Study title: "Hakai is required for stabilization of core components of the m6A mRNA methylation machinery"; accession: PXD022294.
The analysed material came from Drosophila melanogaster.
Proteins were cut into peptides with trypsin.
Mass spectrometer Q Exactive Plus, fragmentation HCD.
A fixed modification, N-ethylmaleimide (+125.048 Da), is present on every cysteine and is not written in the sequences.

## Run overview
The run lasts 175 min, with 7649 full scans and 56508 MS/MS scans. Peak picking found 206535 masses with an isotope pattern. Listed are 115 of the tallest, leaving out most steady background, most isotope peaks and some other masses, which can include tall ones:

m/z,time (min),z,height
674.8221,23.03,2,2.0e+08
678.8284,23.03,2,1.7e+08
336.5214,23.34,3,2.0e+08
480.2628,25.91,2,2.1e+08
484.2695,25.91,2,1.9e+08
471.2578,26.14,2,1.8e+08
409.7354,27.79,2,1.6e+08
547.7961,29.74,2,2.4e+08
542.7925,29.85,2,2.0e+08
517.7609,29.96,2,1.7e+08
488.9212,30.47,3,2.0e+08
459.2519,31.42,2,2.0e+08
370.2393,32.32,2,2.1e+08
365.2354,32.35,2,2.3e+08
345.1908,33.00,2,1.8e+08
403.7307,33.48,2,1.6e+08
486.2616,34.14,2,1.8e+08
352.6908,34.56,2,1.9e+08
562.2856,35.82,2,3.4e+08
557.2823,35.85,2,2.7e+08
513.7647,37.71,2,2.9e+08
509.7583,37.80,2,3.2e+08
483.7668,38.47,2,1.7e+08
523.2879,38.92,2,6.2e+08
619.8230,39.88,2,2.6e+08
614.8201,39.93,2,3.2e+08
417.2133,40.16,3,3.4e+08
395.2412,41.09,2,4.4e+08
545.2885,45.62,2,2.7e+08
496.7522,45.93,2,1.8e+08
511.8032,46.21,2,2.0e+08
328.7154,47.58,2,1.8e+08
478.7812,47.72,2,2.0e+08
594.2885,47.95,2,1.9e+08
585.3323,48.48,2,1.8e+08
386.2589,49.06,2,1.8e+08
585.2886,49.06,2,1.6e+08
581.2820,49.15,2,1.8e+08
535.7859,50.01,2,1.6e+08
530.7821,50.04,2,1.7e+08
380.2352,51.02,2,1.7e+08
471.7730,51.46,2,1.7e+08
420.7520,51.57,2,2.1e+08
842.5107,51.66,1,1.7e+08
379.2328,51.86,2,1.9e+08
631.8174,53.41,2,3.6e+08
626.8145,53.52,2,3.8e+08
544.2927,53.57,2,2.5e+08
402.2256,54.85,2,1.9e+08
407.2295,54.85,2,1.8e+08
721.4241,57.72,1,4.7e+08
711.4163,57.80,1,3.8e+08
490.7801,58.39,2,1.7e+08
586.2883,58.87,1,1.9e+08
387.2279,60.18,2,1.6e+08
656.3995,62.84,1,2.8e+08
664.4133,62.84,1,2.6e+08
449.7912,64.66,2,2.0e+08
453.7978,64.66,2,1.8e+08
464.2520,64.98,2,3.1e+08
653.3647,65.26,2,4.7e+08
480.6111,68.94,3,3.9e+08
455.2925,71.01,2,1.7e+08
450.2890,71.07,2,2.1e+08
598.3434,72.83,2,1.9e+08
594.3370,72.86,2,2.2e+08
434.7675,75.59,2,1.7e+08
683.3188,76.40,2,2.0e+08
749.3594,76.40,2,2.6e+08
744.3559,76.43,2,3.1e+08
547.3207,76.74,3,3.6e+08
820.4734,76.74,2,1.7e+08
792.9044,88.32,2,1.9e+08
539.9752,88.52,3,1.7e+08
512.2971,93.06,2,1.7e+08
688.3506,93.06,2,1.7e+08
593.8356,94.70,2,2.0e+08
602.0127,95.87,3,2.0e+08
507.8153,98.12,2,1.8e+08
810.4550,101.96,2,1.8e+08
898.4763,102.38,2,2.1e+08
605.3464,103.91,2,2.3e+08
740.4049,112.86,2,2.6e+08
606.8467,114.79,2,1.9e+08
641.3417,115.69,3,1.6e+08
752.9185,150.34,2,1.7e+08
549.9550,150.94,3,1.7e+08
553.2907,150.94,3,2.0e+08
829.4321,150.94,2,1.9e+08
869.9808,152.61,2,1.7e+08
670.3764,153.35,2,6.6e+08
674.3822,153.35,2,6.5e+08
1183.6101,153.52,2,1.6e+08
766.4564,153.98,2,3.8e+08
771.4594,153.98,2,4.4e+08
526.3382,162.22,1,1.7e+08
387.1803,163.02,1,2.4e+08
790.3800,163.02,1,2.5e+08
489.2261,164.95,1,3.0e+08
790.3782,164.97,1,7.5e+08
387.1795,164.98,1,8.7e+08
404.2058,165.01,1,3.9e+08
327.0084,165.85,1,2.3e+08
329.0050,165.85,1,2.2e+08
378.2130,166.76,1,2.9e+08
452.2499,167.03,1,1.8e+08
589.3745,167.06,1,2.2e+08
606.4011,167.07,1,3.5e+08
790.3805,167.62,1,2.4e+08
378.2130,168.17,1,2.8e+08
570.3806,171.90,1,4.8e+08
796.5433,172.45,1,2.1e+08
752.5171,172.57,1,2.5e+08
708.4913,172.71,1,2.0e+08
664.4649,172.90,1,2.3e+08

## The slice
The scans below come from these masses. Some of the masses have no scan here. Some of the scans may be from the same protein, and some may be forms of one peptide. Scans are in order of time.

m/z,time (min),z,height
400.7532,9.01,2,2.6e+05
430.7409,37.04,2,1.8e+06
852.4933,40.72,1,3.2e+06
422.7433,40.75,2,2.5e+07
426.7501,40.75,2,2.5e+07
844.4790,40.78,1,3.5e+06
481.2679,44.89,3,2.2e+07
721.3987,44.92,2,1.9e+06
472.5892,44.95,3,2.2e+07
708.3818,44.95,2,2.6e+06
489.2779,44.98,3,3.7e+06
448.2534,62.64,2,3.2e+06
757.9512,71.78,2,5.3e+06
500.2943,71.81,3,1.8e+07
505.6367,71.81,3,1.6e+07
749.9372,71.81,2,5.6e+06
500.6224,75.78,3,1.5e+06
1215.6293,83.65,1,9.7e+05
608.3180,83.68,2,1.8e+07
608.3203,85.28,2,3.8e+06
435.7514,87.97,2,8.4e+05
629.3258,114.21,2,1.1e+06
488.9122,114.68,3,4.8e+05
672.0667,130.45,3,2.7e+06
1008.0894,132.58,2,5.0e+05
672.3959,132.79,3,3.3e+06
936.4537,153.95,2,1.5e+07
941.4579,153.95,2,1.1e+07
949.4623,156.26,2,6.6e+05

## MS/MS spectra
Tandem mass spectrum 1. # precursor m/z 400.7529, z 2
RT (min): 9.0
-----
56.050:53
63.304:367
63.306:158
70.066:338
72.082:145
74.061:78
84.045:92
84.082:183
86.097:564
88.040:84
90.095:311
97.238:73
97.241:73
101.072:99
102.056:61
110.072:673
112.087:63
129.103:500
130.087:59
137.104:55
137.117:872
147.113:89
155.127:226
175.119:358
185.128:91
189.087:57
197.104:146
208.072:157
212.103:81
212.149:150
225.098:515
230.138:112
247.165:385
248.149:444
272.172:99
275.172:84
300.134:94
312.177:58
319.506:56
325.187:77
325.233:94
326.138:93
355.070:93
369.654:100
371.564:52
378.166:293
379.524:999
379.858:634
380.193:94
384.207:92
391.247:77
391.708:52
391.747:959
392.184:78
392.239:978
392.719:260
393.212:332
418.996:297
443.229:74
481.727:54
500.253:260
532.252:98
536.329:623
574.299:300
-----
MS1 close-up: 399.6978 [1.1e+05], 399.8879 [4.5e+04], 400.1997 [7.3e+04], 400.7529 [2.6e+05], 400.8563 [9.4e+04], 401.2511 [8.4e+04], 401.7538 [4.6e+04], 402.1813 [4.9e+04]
Interpreted peaks: 155.127 is y1 +K[+8.0142] | 212.149 is y2 +G | 325.233 is y3 +L | 536.329 is y5 +PN | 137.117 is y1-H2O | 247.165 is b2-H2O | 248.149 is b2-NH3 | 101.072 is a1 | 391.747 is prec-H2O 2+ | 392.239 is prec-NH3 2+ | 325.187 is internal PNL | 70.066 is Imm-P | 84.045 is Imm-Q-NH3 | 86.097 is Imm-L/I
Proposed peptides:
1. QK[+8.0142]PNLGK[+8.0142]	near certain
From: Protein Pixie (pix, Q9VSS1)

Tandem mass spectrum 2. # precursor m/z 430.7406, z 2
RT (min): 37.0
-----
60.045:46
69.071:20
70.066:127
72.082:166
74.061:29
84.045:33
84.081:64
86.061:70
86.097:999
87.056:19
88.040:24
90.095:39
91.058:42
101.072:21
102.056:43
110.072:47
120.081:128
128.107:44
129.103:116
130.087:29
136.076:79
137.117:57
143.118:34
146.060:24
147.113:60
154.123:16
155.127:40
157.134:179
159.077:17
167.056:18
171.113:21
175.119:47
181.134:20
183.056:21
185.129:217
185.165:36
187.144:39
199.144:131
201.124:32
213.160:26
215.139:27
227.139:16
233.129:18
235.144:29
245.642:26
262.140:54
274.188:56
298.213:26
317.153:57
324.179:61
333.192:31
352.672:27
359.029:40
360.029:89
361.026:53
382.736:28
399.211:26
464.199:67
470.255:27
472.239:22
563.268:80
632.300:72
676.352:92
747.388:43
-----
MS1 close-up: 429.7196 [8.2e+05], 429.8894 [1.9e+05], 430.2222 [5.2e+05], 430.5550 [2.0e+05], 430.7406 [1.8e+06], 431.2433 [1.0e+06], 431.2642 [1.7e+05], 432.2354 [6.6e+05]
Interpreted peaks: 147.113 is y1 +K | 262.140 is y2 +D | 464.199 is y4 +SD | 563.268 is y5 +V | 676.352 is y6 +I | 747.388 is y7 +A | 185.129 is b2 +IA | 298.213 is b3 +I | 129.103 is y1-H2O | 130.087 is y1-NH3 | 157.134 is a2 | 185.165 is internal IV-CO | 213.160 is internal IV | 60.045 is Imm-S | 72.082 is Imm-V | 84.081 is Imm-K-NH3 | 86.097 is Imm-L/I | 88.040 is Imm-D
Proposed peptides:
1. IAIVSDDK	near certain
From: Protein Pixie (pix, Q9VSS1)

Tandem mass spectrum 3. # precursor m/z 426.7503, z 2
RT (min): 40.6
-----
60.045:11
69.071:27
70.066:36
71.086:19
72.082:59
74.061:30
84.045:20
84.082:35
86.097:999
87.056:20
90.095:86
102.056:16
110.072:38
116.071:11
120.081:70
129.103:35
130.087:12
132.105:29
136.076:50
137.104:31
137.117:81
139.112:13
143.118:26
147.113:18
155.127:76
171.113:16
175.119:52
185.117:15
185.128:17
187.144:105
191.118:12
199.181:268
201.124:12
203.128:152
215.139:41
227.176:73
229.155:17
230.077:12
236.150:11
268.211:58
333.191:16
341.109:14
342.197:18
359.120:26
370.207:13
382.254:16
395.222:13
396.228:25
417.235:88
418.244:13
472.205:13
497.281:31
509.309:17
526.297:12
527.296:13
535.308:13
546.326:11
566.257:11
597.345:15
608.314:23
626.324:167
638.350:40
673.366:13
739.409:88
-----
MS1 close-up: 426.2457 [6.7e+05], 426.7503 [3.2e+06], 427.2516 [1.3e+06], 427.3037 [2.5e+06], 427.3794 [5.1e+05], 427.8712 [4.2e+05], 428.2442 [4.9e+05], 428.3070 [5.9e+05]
Interpreted peaks: 155.127 is y1 +K[+8.0142] | 268.211 is y2 +L | 382.254 is y3 +N | 497.281 is y4 +D | 626.324 is y5 +E | 739.409 is y6 +L | 370.207 is y6 2+ | 227.176 is b2 +IL | 137.117 is y1-H2O | 608.314 is y5-H2O | 199.181 is a2 | 230.077 is internal DN | 341.109 is internal EDN-H2O | 359.120 is internal EDN | 472.205 is internal LEDN | 84.045 is Imm-E-H2O | 86.097 is Imm-L/I | 87.056 is Imm-N | 102.056 is Imm-E
Proposed peptides:
1. ILEDNLK[+8.0142]	near certain
From: Protein Pixie (pix, Q9VSS1)

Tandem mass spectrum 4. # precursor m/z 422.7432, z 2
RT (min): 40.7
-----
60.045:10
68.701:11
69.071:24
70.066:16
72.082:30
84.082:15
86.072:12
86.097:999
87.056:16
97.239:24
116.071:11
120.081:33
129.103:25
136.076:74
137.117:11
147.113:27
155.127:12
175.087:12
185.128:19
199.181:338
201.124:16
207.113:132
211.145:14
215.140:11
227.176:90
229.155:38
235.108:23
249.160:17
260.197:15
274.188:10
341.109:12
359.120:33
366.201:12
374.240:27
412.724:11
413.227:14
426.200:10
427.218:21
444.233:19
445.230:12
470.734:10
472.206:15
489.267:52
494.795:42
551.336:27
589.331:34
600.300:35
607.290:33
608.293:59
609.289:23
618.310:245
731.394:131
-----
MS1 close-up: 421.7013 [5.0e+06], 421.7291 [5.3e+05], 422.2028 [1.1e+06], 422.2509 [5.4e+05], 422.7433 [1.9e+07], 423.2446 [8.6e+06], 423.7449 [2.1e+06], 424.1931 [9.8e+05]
Relative to scan 3, the neutral mass is about 8.01 Da lighter. The peaks in common include scan 3's b2. Shifted by that mass: that scan's y1 to 147.113, y2 to 260.197, y3 to 374.240, y4 to 489.267, y5 to 618.310.
Interpreted peaks: 147.113 is y1 +K | 260.197 is y2 +L | 374.240 is y3 +N | 489.267 is y4 +D | 618.310 is y5 +E | 731.394 is y6 +L | 366.201 is y6 2+ | 227.176 is b2 +IL | 129.103 is y1-H2O | 600.300 is y5-H2O | 199.181 is a2 | 341.109 is internal EDN-H2O | 359.120 is internal EDN | 472.206 is internal LEDN | 84.082 is Imm-K-NH3 | 86.097 is Imm-L/I | 87.056 is Imm-N
Proposed peptides:
1. ILEDNLK	near certain
From: Protein Pixie (pix, Q9VSS1)

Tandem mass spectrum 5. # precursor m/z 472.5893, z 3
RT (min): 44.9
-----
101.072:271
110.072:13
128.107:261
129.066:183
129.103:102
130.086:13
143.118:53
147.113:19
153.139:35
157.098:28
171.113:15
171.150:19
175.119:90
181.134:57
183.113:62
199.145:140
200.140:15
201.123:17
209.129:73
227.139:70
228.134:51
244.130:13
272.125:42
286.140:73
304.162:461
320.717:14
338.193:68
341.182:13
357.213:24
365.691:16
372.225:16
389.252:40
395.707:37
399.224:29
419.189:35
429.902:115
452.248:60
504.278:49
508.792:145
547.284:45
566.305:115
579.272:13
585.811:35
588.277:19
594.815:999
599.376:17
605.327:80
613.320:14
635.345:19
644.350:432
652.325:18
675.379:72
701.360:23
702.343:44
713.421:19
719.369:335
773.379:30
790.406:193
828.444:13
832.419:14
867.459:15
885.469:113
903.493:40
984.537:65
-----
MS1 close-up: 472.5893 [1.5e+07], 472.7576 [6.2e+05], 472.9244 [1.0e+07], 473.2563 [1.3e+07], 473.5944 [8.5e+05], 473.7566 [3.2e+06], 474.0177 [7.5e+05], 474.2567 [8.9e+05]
Interpreted peaks: 175.119 is y1 +R | 304.162 is y2 +E | 419.189 is y3 +D | 547.284 is y4 +K | 675.379 is y5 +K | 338.193 is y5 2+ | 790.406 is y6 +D | 395.707 is y6 2+ | 903.493 is y7 +L | 452.248 is y7 2+ | 508.792 is y8 2+ +L | 566.305 is y9 2+ +D | 594.815 is y10 2+ +G | 644.350 is y11 2+ +V | 429.902 is y11 3+ | 129.066 is b2 +GA | 228.134 is b3 +V | 773.379 is y6-NH3 | 585.811 is y10-H2O 2+ | 635.345 is y11-H2O 2+ | 101.072 is a2 | 200.140 is a3 | 129.103 is internal VG-CO | 143.118 is internal AV-CO | 157.098 is internal VG | 171.113 is internal AV | 244.130 is internal DK | 272.125 is internal VGD | 286.140 is internal GDL | 357.213 is internal LDK | 372.225 is internal DKK | 399.224 is internal GDLL
Proposed peptides:
1. GAVGDLLDKKDER	near certain
From: Protein Pixie (pix, Q9VSS1)

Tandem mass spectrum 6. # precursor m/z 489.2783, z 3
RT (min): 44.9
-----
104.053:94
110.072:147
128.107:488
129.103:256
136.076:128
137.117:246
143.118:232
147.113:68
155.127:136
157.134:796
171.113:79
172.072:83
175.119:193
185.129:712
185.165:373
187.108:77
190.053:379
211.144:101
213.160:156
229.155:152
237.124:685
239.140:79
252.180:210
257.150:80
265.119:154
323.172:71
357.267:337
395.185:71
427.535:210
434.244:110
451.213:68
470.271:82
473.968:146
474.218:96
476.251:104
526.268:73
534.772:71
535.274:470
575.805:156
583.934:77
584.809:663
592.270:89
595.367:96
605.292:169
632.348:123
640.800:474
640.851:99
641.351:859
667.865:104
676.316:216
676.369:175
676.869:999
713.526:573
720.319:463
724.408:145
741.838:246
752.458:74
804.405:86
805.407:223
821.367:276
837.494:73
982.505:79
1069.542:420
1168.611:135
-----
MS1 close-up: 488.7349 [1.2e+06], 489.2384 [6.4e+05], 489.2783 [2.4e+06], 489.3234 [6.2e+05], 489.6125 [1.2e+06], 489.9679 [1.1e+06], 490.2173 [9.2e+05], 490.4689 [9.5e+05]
Compared with scan 2, the neutral mass is about 605.35 Da heavier. Recurring here: that scan's b2. Moved by the same mass: that scan's y1 to 752.458 (y5 here), y4 to 1069.542 (y8 here), y5 to 1168.611 (y9 here).
Interpreted peaks: 155.127 is y1 +K[+8.0142] | 252.180 is y2 +P | 752.458 is y5 +K[+8.0142]CK[+8.0142] | 434.244 is y6 2+ +D | 982.505 is y7 +D | 1069.542 is y8 +S | 535.274 is y8 2+ | 1168.611 is y9 +V | 584.809 is y9 2+ | 641.351 is y10 2+ +I | 676.869 is y11 2+ +A | 185.129 is b2 +IA | 137.117 is y1-H2O | 526.268 is y8-H2O 2+ | 575.805 is y9-H2O 2+ | 632.348 is y10-H2O 2+ | 667.865 is y11-H2O 2+ | 157.134 is a2 | 185.165 is internal IV-CO | 187.108 is internal VS | 213.160 is internal IV
Proposed peptides:
1. IAIVSDDK[+8.0142]CK[+8.0142]PK[+8.0142]	near certain
From: Protein Pixie (pix, Q9VSS1)

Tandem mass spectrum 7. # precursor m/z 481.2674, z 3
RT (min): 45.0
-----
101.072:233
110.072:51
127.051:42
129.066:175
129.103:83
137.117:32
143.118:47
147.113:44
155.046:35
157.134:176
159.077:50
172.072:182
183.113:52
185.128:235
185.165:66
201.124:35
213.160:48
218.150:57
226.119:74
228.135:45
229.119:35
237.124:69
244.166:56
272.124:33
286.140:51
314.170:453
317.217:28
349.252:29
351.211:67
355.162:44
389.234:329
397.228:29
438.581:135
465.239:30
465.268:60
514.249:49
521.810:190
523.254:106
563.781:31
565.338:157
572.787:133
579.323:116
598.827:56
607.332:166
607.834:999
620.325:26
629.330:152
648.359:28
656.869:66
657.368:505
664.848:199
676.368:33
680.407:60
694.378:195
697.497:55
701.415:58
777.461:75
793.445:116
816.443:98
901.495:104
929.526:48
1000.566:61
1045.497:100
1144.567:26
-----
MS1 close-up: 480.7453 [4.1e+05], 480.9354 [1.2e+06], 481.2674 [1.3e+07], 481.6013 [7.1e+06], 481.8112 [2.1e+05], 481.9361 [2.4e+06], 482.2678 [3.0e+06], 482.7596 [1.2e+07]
Compared with scan 6, this peptide measures about 24.03 Da lighter. Recurring here: that scan's b2. Moved by the same mass, divided by the ion's charge: scan 6's y8 to 1045.497, y8 2+ to 523.254, y9 to 1144.567, y9 2+ to 572.787, y10 2+ to 629.330.
Interpreted peaks: 147.113 is y1 +K | 244.166 is y2 +P | 1045.497 is y8 | 523.254 is y8 2+ | 1144.567 is y9 +V | 572.787 is y9 2+ | 629.330 is y10 2+ +I | 664.848 is y11 2+ +A | 185.128 is b2 +IA | 129.103 is y1-H2O | 514.249 is y8-H2O 2+ | 563.781 is y9-H2O 2+ | 620.325 is y10-H2O 2+ | 157.134 is a2
Proposed peptides:
1. IAIVSDDKCKPK	very likely
From: Protein Pixie (pix, Q9VSS1)

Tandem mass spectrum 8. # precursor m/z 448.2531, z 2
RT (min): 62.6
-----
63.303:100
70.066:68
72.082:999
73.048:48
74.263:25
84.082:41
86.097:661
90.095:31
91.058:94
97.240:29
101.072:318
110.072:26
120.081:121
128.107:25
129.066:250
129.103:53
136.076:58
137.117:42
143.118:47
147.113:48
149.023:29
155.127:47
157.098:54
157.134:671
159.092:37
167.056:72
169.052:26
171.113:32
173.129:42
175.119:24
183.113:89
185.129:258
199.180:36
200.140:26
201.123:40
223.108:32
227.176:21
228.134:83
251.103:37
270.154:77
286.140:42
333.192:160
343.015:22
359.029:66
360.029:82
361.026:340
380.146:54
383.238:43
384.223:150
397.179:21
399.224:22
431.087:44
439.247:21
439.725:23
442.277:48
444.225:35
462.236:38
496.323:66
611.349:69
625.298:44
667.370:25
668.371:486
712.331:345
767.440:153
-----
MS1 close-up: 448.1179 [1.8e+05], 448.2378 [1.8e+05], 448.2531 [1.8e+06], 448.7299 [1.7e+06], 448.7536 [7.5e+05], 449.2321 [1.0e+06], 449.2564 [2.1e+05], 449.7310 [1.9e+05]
Compared with scan 5, this peptide measures about 520.25 Da lighter. Shared peaks include scan 5's b2 and b3. Shifted by that mass, divided by the ion's charge: that scan's y5 to 155.127 (y1 here), y6 to 270.154 (y2 here), y7 to 383.238 (y3 here), y11 2+ to 384.223 (y7 2+ here).
Interpreted peaks: 155.127 is y1 +K[+8.0142] | 270.154 is y2 +D | 383.238 is y3 +L | 496.323 is y4 +L | 611.349 is y5 +D | 668.371 is y6 +G | 767.440 is y7 +V | 384.223 is y7 2+ | 129.066 is b2 +GA | 228.134 is b3 +V | 137.117 is y1-H2O | 101.072 is a2 | 200.140 is a3 | 439.247 is prec-H2O 2+ | 129.103 is internal VG-CO | 143.118 is internal AV-CO | 157.098 is internal VG | 171.113 is internal AV | 199.180 is internal LL-CO | 227.176 is internal LL | 286.140 is internal GDL | 399.224 is internal GDLL | 72.082 is Imm-V | 86.097 is Imm-L/I
Proposed peptides:
1. GAVGDLLDK[+8.0142]	near certain
From: Protein Pixie (pix, Q9VSS1)

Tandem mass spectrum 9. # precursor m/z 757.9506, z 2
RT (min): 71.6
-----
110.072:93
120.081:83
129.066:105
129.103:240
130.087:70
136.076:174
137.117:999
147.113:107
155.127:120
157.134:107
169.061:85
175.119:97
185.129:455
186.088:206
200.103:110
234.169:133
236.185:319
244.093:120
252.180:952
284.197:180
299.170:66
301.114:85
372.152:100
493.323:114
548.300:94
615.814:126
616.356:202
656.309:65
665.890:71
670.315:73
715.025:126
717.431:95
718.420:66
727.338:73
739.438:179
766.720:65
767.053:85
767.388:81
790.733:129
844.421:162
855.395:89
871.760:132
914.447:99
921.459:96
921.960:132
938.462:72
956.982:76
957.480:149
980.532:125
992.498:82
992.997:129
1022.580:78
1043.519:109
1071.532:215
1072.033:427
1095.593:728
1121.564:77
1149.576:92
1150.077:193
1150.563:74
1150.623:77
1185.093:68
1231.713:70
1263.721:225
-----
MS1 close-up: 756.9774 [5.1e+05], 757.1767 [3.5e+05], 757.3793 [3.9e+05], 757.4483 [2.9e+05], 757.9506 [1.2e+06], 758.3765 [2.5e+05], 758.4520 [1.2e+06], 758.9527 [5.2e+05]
Interpreted peaks: 155.127 is y1 +K[+8.0142] | 252.180 is y2 +P | 493.323 is y4 +QI | 1095.593 is y9 | 548.300 is y9 2+ | 1231.713 is y10 +K[+8.0142] | 616.356 is y10 2+ | 665.890 is y11 2+ +V | 185.129 is b2 +AL | 284.197 is b3 +V | 1022.580 is b9 | 1263.721 is b11 +QI | 137.117 is y1-H2O | 234.169 is y2-H2O | 980.532 is y8-H2O | 157.134 is a2 | 136.076 is Imm-Y
Proposed peptides:
1. ALVK[+8.0142]PQYVDQIPK[+8.0142]	near certain
From: Protein Pixie (pix, Q9VSS1)

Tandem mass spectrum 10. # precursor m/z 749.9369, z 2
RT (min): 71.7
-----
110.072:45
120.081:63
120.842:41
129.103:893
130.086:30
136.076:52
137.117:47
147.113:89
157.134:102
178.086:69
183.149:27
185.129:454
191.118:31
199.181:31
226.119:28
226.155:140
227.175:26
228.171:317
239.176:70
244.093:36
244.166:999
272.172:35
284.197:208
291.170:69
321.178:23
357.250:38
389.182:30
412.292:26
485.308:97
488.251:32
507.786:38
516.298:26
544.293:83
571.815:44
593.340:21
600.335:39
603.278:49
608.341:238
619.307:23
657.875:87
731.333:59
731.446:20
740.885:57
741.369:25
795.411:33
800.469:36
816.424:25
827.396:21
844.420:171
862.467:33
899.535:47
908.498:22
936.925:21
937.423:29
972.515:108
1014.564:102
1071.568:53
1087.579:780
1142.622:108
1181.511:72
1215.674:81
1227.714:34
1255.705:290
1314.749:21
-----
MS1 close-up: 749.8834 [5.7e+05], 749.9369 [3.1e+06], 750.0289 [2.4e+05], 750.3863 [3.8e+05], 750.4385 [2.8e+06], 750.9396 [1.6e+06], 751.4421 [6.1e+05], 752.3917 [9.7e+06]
Compared with scan 9, the neutral mass is about 16.03 Da lighter. The peaks in common include that scan's b2 and b3. Shifted by that mass, divided by the ion's charge: that scan's y10 to 1215.674, y10 2+ to 608.341, y11 2+ to 657.875.
Interpreted peaks: 147.113 is y1 +K | 244.166 is y2 +P | 357.250 is y3 +I | 485.308 is y4 +Q | 600.335 is y5 +D | 862.467 is y7 +YV | 1087.579 is y9 +PQ | 544.293 is y9 2+ | 1215.674 is y10 +K | 608.341 is y10 2+ | 1314.749 is y11 +V | 657.875 is y11 2+ | 185.129 is b2 +AL | 284.197 is b3 +V | 412.292 is b4 +K | 800.469 is b7 +PQY | 899.535 is b8 +V | 1014.564 is b9 +D | 507.786 is b9 2+ | 1142.622 is b10 +Q | 571.815 is b10 2+ | 1255.705 is b11 +I | 129.103 is y1-H2O | 130.086 is y1-NH3 | 226.155 is y2-H2O | 972.515 is y8-H2O | 157.134 is a2 | 1227.714 is a11 | 226.119 is internal PQ | 228.171 is internal VK | 244.093 is internal DQ | 389.182 is internal PQY | 488.251 is internal PQYV | 603.278 is internal PQYVD | 731.333 is internal PQYVDQ | 136.076 is Imm-Y
Proposed peptides:
1. ALVKPQYVDQIPK	near certain
From: Protein Pixie (pix, Q9VSS1)

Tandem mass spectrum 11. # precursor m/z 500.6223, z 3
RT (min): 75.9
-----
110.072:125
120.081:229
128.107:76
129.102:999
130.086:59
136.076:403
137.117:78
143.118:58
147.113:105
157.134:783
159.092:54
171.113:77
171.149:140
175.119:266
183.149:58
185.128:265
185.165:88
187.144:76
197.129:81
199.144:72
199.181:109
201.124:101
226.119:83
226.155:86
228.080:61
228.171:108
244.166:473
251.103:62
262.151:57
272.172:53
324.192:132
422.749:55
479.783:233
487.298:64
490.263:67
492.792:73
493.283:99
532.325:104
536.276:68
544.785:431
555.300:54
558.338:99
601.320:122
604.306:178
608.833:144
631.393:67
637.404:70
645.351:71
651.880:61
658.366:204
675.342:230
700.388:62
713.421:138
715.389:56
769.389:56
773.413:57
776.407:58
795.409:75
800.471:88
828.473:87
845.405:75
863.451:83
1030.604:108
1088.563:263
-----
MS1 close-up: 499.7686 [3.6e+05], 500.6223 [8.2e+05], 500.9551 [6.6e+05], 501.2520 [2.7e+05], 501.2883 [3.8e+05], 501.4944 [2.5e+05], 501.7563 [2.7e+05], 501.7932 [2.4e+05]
Relative to scan 10, the neutral mass is about 0.99 Da heavier. The peaks in common include that scan's b2, b7, y1 and y2. Moved by the same mass, divided by the ion's charge: that scan's y5 to 601.320, y7 to 863.451, y9 to 1088.563, y9 2+ to 544.785, y10 2+ to 608.833.
Interpreted peaks: 147.113 is y1 +K | 244.166 is y2 +P | 601.320 is y5 +DQ[+0.9840]I | 700.388 is y6 +V | 863.451 is y7 +Y | 1088.563 is y9 +PQ | 544.785 is y9 2+ | 608.833 is y10 2+ +K | 658.366 is y11 2+ +V | 185.128 is b2 +AL | 637.404 is b6 | 800.471 is b7 +Y | 129.102 is y1-H2O | 130.086 is y1-NH3 | 226.155 is y2-H2O | 536.276 is y9-NH3 2+ | 157.134 is a2 | 136.076 is Imm-Y
Proposed peptides:
1. ALVKPQYVDQ[+0.9840]IPK	very likely
From: Protein Pixie (pix, Q9VSS1)

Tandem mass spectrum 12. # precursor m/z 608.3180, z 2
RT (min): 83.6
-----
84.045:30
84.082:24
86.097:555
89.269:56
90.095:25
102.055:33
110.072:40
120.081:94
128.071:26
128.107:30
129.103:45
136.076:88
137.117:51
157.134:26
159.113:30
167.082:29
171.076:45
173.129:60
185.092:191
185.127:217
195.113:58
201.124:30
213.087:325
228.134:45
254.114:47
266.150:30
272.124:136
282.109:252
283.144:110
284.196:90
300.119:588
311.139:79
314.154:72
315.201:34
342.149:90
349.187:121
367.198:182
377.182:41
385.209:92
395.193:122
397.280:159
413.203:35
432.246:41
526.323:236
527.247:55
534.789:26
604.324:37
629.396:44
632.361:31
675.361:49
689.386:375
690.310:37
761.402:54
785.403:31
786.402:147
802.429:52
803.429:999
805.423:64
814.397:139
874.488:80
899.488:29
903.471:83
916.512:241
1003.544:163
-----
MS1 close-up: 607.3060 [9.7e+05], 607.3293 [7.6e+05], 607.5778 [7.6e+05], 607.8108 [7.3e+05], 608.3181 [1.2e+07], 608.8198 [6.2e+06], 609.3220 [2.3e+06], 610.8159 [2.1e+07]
Interpreted peaks: 432.246 is y4 | 632.361 is y6 +VT | 761.402 is y7 +E | 874.488 is y8 +I | 342.149 is b2 +LC | 129.103 is y1-H2O | 314.154 is a2 | 84.045 is Imm-E-H2O | 84.082 is Imm-K-NH3 | 86.097 is Imm-L/I | 102.055 is Imm-E
Proposed peptides:
1. LCIEVTPTSK	very likely
From: Protein Pixie (pix, Q9VSS1)

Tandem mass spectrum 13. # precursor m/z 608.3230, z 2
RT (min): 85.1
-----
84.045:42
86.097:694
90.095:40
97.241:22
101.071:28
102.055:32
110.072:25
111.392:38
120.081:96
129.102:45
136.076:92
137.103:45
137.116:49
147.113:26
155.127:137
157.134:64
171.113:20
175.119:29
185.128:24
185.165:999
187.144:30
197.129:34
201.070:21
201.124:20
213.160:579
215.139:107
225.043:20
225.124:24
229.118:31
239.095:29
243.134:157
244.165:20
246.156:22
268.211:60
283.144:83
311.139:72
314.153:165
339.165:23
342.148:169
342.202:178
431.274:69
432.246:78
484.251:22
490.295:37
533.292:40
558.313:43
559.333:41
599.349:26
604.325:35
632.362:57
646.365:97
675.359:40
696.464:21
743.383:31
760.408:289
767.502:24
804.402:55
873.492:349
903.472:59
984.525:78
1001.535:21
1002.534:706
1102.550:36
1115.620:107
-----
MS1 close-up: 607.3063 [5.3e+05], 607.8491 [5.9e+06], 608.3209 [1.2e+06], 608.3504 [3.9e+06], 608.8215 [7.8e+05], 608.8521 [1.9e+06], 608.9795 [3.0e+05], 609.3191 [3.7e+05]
Same precursor as scan 12, but 2 min later. Shared peaks include scan 12's b2, y4 and y6.
Interpreted peaks: 147.113 is y1 +K | 432.246 is y4 +PTS | 533.292 is y5 +T | 632.362 is y6 +V | 1102.550 is y9 +CIE | 342.148 is b2 +LC | 129.102 is y1-H2O | 314.153 is a2 | 84.045 is Imm-E-H2O | 86.097 is Imm-L/I | 102.055 is Imm-E
Proposed peptides:
1. LCIEVTPTSK	very likely
From: Protein Pixie (pix, Q9VSS1)
Looks chimeric with: YFVEAGAMAVR [z=2] - 175.119 is y1 | 311.139 is b2 | 604.325 is y6 | 675.359 is y7 | 804.402 is y8 | 903.472 is y9

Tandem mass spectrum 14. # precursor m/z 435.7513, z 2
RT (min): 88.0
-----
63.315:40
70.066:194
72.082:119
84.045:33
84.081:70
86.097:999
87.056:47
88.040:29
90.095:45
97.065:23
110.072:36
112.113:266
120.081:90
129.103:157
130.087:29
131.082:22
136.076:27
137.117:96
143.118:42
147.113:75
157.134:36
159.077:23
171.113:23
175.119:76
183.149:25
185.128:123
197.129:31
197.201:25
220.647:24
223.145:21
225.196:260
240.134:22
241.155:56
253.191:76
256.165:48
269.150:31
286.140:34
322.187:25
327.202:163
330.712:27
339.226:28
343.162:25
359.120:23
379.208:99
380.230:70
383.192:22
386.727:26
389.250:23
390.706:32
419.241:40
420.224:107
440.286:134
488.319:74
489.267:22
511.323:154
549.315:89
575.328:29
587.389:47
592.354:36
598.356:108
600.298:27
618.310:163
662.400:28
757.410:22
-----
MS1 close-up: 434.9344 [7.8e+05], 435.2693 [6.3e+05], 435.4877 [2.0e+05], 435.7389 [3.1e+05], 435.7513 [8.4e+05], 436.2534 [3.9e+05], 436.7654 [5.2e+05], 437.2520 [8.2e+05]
Interpreted peaks: nothing assigned
Proposed peptides: no confident match

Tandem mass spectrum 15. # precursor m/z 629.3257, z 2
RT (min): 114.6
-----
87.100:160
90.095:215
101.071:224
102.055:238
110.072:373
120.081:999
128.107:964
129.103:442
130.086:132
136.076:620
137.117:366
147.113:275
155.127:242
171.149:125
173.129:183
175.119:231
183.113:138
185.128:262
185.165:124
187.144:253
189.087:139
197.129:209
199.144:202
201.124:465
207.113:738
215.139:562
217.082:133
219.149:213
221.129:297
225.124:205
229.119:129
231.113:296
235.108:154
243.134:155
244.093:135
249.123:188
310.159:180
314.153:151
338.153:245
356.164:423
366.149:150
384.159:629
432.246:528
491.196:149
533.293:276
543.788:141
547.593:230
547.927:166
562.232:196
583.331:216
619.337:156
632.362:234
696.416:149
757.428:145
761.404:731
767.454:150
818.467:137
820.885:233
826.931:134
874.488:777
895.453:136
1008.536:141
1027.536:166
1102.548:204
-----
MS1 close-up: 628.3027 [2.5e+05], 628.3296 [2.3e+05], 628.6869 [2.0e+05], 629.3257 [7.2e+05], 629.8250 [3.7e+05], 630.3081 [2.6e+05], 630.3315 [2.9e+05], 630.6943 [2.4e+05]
Relative to scan 13, this peptide measures about 42.01 Da heavier. Recurring here: that scan's y1, y4, y5, y6 and y9. Shifted by that mass: scan 13's b2 to 384.159.
Interpreted peaks: 147.113 is y1 +K | 432.246 is y4 +PTS | 533.293 is y5 +T | 632.362 is y6 +V | 761.404 is y7 +E | 874.488 is y8 +I | 1102.548 is y9 +C | 384.159 is b2 +[+42.0106]-LC | 129.103 is y1-H2O | 130.086 is y1-NH3 | 366.149 is b2-H2O | 128.107 is a1 | 356.164 is a2 | 102.055 is Imm-E
Proposed peptides:
1. [+42.0106]-LCIEVTPTSK	very likely
From: Protein Pixie (pix, Q9VSS1)

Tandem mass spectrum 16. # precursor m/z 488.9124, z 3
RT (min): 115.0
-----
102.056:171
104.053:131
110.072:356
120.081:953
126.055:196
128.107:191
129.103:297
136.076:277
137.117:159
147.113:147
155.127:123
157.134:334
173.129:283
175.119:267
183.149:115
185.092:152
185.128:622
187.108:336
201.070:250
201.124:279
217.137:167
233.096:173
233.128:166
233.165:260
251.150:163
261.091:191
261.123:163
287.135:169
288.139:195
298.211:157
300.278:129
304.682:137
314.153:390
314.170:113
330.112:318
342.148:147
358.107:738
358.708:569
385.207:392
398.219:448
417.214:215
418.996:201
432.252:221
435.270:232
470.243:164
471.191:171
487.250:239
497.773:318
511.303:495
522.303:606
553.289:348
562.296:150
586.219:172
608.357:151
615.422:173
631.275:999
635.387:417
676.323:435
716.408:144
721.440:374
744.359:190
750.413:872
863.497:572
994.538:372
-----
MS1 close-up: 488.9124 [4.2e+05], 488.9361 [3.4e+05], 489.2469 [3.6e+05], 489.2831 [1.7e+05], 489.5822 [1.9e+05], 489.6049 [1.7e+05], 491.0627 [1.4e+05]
Interpreted peaks: 185.128 is y1 +R[+10.0083] | 298.211 is y2 +I | 435.270 is y3 +H | 522.303 is y4 +S | 635.387 is y5 +L | 750.413 is y6 +D | 863.497 is y7 +L | 432.252 is y7 2+ | 994.538 is y8 +M | 497.773 is y8 2+ | 562.296 is y9 2+ +E | 676.323 is y10 2+ +C | 342.148 is b2 +IC | 471.191 is b3 +E | 553.289 is y9-H2O 2+ | 314.153 is a2 | 102.056 is Imm-E | 104.053 is Imm-M | 110.072 is Imm-H
Proposed peptides:
1. ICEMLDLSHIR[+10.0083]	near certain
From: Protein Pixie (pix, Q9VSS1)

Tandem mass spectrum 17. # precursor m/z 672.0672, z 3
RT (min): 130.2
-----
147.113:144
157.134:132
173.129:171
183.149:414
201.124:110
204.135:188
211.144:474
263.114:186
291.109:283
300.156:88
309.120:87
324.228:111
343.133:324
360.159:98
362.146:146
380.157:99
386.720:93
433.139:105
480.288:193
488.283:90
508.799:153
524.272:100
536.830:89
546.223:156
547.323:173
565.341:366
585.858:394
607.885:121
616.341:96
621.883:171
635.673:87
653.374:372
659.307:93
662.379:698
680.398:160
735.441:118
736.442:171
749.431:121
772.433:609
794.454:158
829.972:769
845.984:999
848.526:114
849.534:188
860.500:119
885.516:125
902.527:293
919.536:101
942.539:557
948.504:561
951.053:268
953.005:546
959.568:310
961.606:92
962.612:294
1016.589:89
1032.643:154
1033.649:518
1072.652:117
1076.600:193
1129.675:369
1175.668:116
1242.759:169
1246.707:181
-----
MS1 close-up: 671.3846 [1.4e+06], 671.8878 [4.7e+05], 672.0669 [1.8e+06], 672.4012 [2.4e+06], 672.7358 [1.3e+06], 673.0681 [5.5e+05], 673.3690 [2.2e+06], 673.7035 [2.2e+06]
Interpreted peaks: 147.113 is y1 +K | 204.135 is y2 +G | 488.283 is y5 +NGI | 616.341 is y6 +Q | 772.433 is y8 +VG | 386.720 is y8 2+ | 885.516 is y9 +L | 942.539 is y10 +G | 845.984 is y17 2+ | 902.527 is y18 2+ +I | 951.053 is y19 2+ +P | 211.144 is b2 +LP | 324.228 is b3 +I | 860.500 is b8 | 959.568 is b9 +V | 480.288 is b9 2+ | 1072.652 is b10 +L | 536.830 is b10 2+ | 1129.675 is b11 +G | 565.341 is b11 2+ | 1242.759 is b12 +L | 621.883 is b12 2+ | 183.149 is a2
Proposed peptides:
1. LPIPRPGEVLGLVGQNGIGK	near certain
From: Protein Pixie (pix, Q9VSS1)

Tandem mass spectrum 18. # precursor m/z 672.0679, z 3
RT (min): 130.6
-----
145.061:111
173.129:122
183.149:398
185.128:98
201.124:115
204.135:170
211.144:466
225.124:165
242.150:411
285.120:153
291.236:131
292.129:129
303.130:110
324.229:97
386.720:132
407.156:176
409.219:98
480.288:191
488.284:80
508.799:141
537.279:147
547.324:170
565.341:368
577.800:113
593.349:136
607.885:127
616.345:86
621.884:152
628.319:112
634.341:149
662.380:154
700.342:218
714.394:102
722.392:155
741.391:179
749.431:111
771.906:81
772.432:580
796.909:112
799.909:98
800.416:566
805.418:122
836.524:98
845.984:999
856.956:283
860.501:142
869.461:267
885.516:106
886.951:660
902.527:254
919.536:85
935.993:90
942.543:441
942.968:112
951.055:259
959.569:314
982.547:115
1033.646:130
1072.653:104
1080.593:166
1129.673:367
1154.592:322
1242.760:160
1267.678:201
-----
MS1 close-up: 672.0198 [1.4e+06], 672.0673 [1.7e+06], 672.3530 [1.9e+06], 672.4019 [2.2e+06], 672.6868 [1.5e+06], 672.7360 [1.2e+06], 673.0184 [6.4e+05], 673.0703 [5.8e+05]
Same precursor as scan 17 and at about the same time. Recurring here: that scan's y6, y8, y8 2+, y9, y10, y17 2+, y18 2+ and y19 2+.
Interpreted peaks: 204.135 is y2 +GK | 488.284 is y5 +NGI | 616.345 is y6 +Q | 772.432 is y8 +VG | 386.720 is y8 2+ | 885.516 is y9 +L | 942.543 is y10 +G | 845.984 is y17 2+ | 902.527 is y18 2+ +I | 951.055 is y19 2+ +P | 211.144 is b2 +LP | 324.229 is b3 +I | 860.501 is b8 | 959.569 is b9 +V | 480.288 is b9 2+ | 1072.653 is b10 +L | 1129.673 is b11 +G | 565.341 is b11 2+ | 1242.760 is b12 +L | 621.884 is b12 2+ | 183.149 is a2 | 537.279 is internal PRPGE
Proposed peptides:
1. LPIPRPGEVLGLVGQNGIGK	near certain
From: Protein Pixie (pix, Q9VSS1)

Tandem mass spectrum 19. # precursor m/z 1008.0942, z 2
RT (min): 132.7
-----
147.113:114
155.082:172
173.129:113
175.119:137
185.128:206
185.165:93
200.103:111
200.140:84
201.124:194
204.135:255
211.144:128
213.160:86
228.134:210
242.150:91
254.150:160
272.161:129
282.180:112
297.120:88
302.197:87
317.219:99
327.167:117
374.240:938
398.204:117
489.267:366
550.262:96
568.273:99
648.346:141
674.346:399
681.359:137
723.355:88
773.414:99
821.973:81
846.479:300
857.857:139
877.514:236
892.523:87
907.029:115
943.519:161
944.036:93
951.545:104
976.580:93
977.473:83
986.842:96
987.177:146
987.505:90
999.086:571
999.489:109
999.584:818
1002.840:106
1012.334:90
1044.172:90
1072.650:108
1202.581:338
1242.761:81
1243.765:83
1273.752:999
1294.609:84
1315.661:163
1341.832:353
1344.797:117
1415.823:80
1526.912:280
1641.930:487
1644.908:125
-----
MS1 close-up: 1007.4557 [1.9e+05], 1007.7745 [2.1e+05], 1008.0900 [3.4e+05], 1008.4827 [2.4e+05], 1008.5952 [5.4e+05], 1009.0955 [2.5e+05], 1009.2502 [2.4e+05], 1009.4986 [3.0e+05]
Compared with scan 18, the neutral mass is about 0.99 Da heavier. The peaks in common include that scan's b2, b10, b12 and y2. Shifted by that mass, divided by the ion's charge: that scan's y5 to 489.267, y8 to 773.414, y10 to 943.519, y17 2+ to 846.479, y19 2+ to 951.545.
Interpreted peaks: 147.113 is y1 +K | 204.135 is y2 +G | 317.219 is y3 +I | 374.240 is y4 +G | 489.267 is y5 +N[+0.9840] | 674.346 is y7 +GQ | 773.414 is y8 +V | 943.519 is y10 +GL | 846.479 is y17 2+ | 951.545 is y19 2+ +PI | 211.144 is b2 +LP | 1072.650 is b10 | 1242.761 is b12 +GL | 1341.832 is b13 +V | 1526.912 is b15 +GQ | 1641.930 is b16 +N[+0.9840] | 999.086 is prec-H2O 2+ | 999.584 is prec-NH3 2+ | 155.082 is internal PG | 185.165 is internal VL-CO | 213.160 is internal VL | 228.134 is internal GIG | 1243.765 is b12 isotope
Proposed peptides:
1. LPIPRPGEVLGLVGQN[+0.9840]GIGK	very likely
From: Protein Pixie (pix, Q9VSS1)

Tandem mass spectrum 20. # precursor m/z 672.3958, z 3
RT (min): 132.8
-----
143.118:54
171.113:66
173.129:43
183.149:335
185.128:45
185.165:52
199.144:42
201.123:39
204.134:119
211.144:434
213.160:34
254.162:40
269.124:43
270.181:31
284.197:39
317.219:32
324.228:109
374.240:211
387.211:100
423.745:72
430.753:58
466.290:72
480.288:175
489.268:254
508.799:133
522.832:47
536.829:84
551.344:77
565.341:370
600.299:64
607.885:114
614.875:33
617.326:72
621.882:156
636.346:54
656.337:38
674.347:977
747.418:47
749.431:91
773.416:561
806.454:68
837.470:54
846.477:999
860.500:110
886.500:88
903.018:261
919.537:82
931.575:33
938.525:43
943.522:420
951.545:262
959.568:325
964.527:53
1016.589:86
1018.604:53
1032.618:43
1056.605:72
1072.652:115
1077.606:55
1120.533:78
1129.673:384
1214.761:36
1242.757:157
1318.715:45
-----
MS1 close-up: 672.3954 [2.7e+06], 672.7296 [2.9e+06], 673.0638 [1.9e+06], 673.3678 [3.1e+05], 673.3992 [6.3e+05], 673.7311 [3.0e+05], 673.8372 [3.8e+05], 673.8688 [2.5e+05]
The same neutral mass as scan 19, in a different charge state and at about the same time. Shared peaks include scan 19's y3, y4, y5, y7, y8, y10, y17 2+ and y19 2+.
Interpreted peaks: 204.134 is y2 +GK | 317.219 is y3 +I | 374.240 is y4 +G | 489.268 is y5 +N[+0.9840] | 617.326 is y6 +Q | 674.347 is y7 +G | 773.416 is y8 +V | 387.211 is y8 2+ | 886.500 is y9 +L | 943.522 is y10 +G | 1056.605 is y11 +L | 846.477 is y17 2+ | 903.018 is y18 2+ +I | 951.545 is y19 2+ +P | 211.144 is b2 +LP | 324.228 is b3 +I | 860.500 is b8 | 430.753 is b8 2+ | 959.568 is b9 +V | 480.288 is b9 2+ | 1072.652 is b10 +L | 536.829 is b10 2+ | 1129.673 is b11 +G | 565.341 is b11 2+ | 1242.757 is b12 +L | 621.882 is b12 2+ | 600.299 is y6-NH3 | 837.470 is y17-H2O 2+ | 183.149 is a2 | 931.575 is a9 | 1214.761 is a12 | 143.118 is internal LG-CO | 171.113 is internal LG | 185.165 is internal VL-CO | 213.160 is internal VL | 254.162 is internal PR | 270.181 is internal VLG | 284.197 is internal LGL | 636.346 is internal PRPGEV
Proposed peptides:
1. LPIPRPGEVLGLVGQN[+0.9840]GIGK	near certain
From: Protein Pixie (pix, Q9VSS1)

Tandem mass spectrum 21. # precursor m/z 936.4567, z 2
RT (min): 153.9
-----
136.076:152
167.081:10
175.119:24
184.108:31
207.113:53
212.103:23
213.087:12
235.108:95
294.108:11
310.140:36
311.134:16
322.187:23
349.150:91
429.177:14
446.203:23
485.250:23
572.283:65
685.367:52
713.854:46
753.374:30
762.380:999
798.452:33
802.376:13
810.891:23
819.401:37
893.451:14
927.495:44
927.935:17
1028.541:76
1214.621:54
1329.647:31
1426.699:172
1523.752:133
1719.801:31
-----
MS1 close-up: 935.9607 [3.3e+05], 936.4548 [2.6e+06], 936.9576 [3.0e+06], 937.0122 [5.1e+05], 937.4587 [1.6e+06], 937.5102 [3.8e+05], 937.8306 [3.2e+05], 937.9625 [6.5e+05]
Interpreted peaks: 175.119 is y1 +R | 322.187 is y2 +F | 485.250 is y3 +Y | 572.283 is y4 +S | 685.367 is y5 +L | 798.452 is y6 +I | 927.495 is y7 +E | 1028.541 is y8 +T | 1214.621 is y9 +W | 1329.647 is y10 +D | 1426.699 is y11 +P | 713.854 is y11 2+ | 1523.752 is y12 +P | 762.380 is y12 2+ | 819.401 is y13 2+ +N | 235.108 is b2 +YA | 349.150 is b3 +N | 446.203 is b4 +P | 753.374 is y12-H2O 2+ | 810.891 is y13-NH3 2+ | 429.177 is b4-NH3 | 207.113 is a2 | 927.935 is prec-NH3 2+ | 184.108 is internal NP-CO | 212.103 is internal NP | 213.087 is internal PD | 310.140 is internal PPD | 136.076 is Imm-Y
Proposed peptides:
1. YANPPDWTEILSYFR	near certain
From: Protein Pixie (pix, Q9VSS1)

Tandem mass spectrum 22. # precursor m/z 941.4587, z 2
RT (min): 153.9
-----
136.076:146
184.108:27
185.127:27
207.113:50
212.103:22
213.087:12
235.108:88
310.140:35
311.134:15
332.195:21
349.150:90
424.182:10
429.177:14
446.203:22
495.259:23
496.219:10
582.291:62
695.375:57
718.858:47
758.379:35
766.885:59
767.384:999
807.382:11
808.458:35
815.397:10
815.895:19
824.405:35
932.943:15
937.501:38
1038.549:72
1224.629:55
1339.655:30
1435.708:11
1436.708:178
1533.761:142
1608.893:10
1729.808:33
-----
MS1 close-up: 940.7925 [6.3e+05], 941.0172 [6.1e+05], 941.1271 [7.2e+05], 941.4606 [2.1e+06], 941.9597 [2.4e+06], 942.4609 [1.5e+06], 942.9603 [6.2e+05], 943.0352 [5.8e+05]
Against scan 21, this peptide measures about 10.00 Da heavier. Recurring here: that scan's b2, b3 and b4. Shifted by that mass: scan 21's y1 to 185.127, y2 to 332.195, y3 to 495.259, y4 to 582.291, y5 to 695.375.
Interpreted peaks: 185.127 is y1 +R[+10.0083] | 332.195 is y2 +F | 495.259 is y3 +Y | 582.291 is y4 +S | 695.375 is y5 +L | 808.458 is y6 +I | 937.501 is y7 +E | 1038.549 is y8 +T | 1224.629 is y9 +W | 1339.655 is y10 +D | 1436.708 is y11 +P | 718.858 is y11 2+ | 1533.761 is y12 +P | 767.384 is y12 2+ | 824.405 is y13 2+ +N | 235.108 is b2 +YA | 349.150 is b3 +N | 446.203 is b4 +P | 758.379 is y12-H2O 2+ | 815.397 is y13-H2O 2+ | 815.895 is y13-NH3 2+ | 429.177 is b4-NH3 | 207.113 is a2 | 932.943 is prec-NH3 2+ | 184.108 is internal NP-CO | 212.103 is internal NP | 213.087 is internal PD | 310.140 is internal PPD | 424.182 is internal NPPD | 496.219 is internal PPDW | 136.076 is Imm-Y
Proposed peptides:
1. YANPPDWTEILSYFR[+10.0083]	near certain
From: Protein Pixie (pix, Q9VSS1)

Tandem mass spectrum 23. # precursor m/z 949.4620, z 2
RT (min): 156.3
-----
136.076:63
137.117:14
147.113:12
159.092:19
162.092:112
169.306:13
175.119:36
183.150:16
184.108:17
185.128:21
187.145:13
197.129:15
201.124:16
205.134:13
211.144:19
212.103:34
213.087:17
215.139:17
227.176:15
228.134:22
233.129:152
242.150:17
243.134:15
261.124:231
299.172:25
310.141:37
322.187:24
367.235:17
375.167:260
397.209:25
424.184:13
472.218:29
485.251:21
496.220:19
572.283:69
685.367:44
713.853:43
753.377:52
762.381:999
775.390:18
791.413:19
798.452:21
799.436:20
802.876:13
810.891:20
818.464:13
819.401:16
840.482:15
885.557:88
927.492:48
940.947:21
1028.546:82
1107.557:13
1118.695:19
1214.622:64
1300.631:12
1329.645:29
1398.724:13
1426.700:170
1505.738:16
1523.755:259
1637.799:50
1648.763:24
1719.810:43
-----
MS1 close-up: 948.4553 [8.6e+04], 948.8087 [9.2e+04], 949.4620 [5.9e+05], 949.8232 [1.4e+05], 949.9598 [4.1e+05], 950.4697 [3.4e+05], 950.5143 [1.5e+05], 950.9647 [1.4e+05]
Against scan 21, this peptide measures about 26.01 Da heavier. Shared peaks include that scan's y8, y9, y10, y11, y11 2+, y12, y12 2+ and y13 2+. Shifted by that mass: scan 21's b2 to 261.124, b3 to 375.167, b4 to 472.218.
Interpreted peaks: 175.119 is y1 +R | 322.187 is y2 +F | 485.251 is y3 +Y | 572.283 is y4 +S | 685.367 is y5 +L | 798.452 is y6 +I | 927.492 is y7 +E | 1028.546 is y8 +T | 1214.622 is y9 +W | 1329.645 is y10 +D | 1426.700 is y11 +P | 713.853 is y11 2+ | 1523.755 is y12 +P | 762.381 is y12 2+ | 1637.799 is y13 +N | 819.401 is y13 2+ | 261.124 is b2 +[+26.0157]-YA | 375.167 is b3 +N | 472.218 is b4 +P | 1505.738 is y12-H2O | 753.377 is y12-H2O 2+ | 810.891 is y13-NH3 2+ | 162.092 is a1 | 233.129 is a2 | 940.947 is prec-NH3 2+ | 184.108 is internal NP-CO | 201.124 is internal LS | 212.103 is internal NP | 213.087 is internal PD | 215.139 is internal EI-CO | 227.176 is internal IL | 243.134 is internal EI | 310.141 is internal PPD | 424.184 is internal NPPD | 496.220 is internal PPDW | 136.076 is Imm-Y | 159.092 is Imm-W
Proposed peptides:
1. [+26.0157]-YANPPDWTEILSYFR	very likely
From: Protein Pixie (pix, Q9VSS1)

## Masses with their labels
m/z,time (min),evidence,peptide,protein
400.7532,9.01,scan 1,QK[+8.0142]PNLGK[+8.0142],pix
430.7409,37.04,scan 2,IAIVSDDK,pix
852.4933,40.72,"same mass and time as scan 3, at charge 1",ILEDNLK[+8.0142],pix
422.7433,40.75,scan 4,ILEDNLK,pix
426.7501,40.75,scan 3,ILEDNLK[+8.0142],pix
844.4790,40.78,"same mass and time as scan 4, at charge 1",ILEDNLK,pix
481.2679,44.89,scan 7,IAIVSDDKCKPK,pix
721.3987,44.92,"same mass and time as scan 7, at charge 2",IAIVSDDKCKPK,pix
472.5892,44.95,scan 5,GAVGDLLDKKDER,pix
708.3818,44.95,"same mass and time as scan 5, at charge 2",GAVGDLLDKKDER,pix
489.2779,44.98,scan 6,IAIVSDDK[+8.0142]CK[+8.0142]PK[+8.0142],pix
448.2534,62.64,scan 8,GAVGDLLDK[+8.0142],pix
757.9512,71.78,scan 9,ALVK[+8.0142]PQYVDQIPK[+8.0142],pix
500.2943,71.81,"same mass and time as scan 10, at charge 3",ALVKPQYVDQIPK,pix
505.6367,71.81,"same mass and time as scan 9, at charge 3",ALVK[+8.0142]PQYVDQIPK[+8.0142],pix
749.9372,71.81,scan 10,ALVKPQYVDQIPK,pix
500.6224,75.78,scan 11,ALVKPQYVDQ[+0.9840]IPK,pix
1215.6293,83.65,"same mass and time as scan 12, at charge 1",LCIEVTPTSK,pix
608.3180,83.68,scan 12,LCIEVTPTSK,pix
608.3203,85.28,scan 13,LCIEVTPTSK,pix
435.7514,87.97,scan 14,unassigned,-
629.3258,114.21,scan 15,[+42.0106]-LCIEVTPTSK,pix
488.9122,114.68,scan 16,ICEMLDLSHIR[+10.0083],pix
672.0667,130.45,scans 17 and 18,LPIPRPGEVLGLVGQNGIGK,pix
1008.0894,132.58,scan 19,LPIPRPGEVLGLVGQN[+0.9840]GIGK,pix
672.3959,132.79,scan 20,LPIPRPGEVLGLVGQN[+0.9840]GIGK,pix
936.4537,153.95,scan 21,YANPPDWTEILSYFR,pix
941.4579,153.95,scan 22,YANPPDWTEILSYFR[+10.0083],pix
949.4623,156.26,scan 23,[+26.0157]-YANPPDWTEILSYFR,pix

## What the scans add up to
- Scans 1, 2, 3, 4, 5, 6, 7, 8, 9, 10, 11, 12, 13, 15, 16, 17, 18, 19, 20, 21, 22 and 23: 11 peptides of Protein Pixie (pix, Q9VSS1). These scans cover residues 16-27, 45-54, 105-124, 135-156, 167-186, 190-202 and 208-218 of its 611 residues.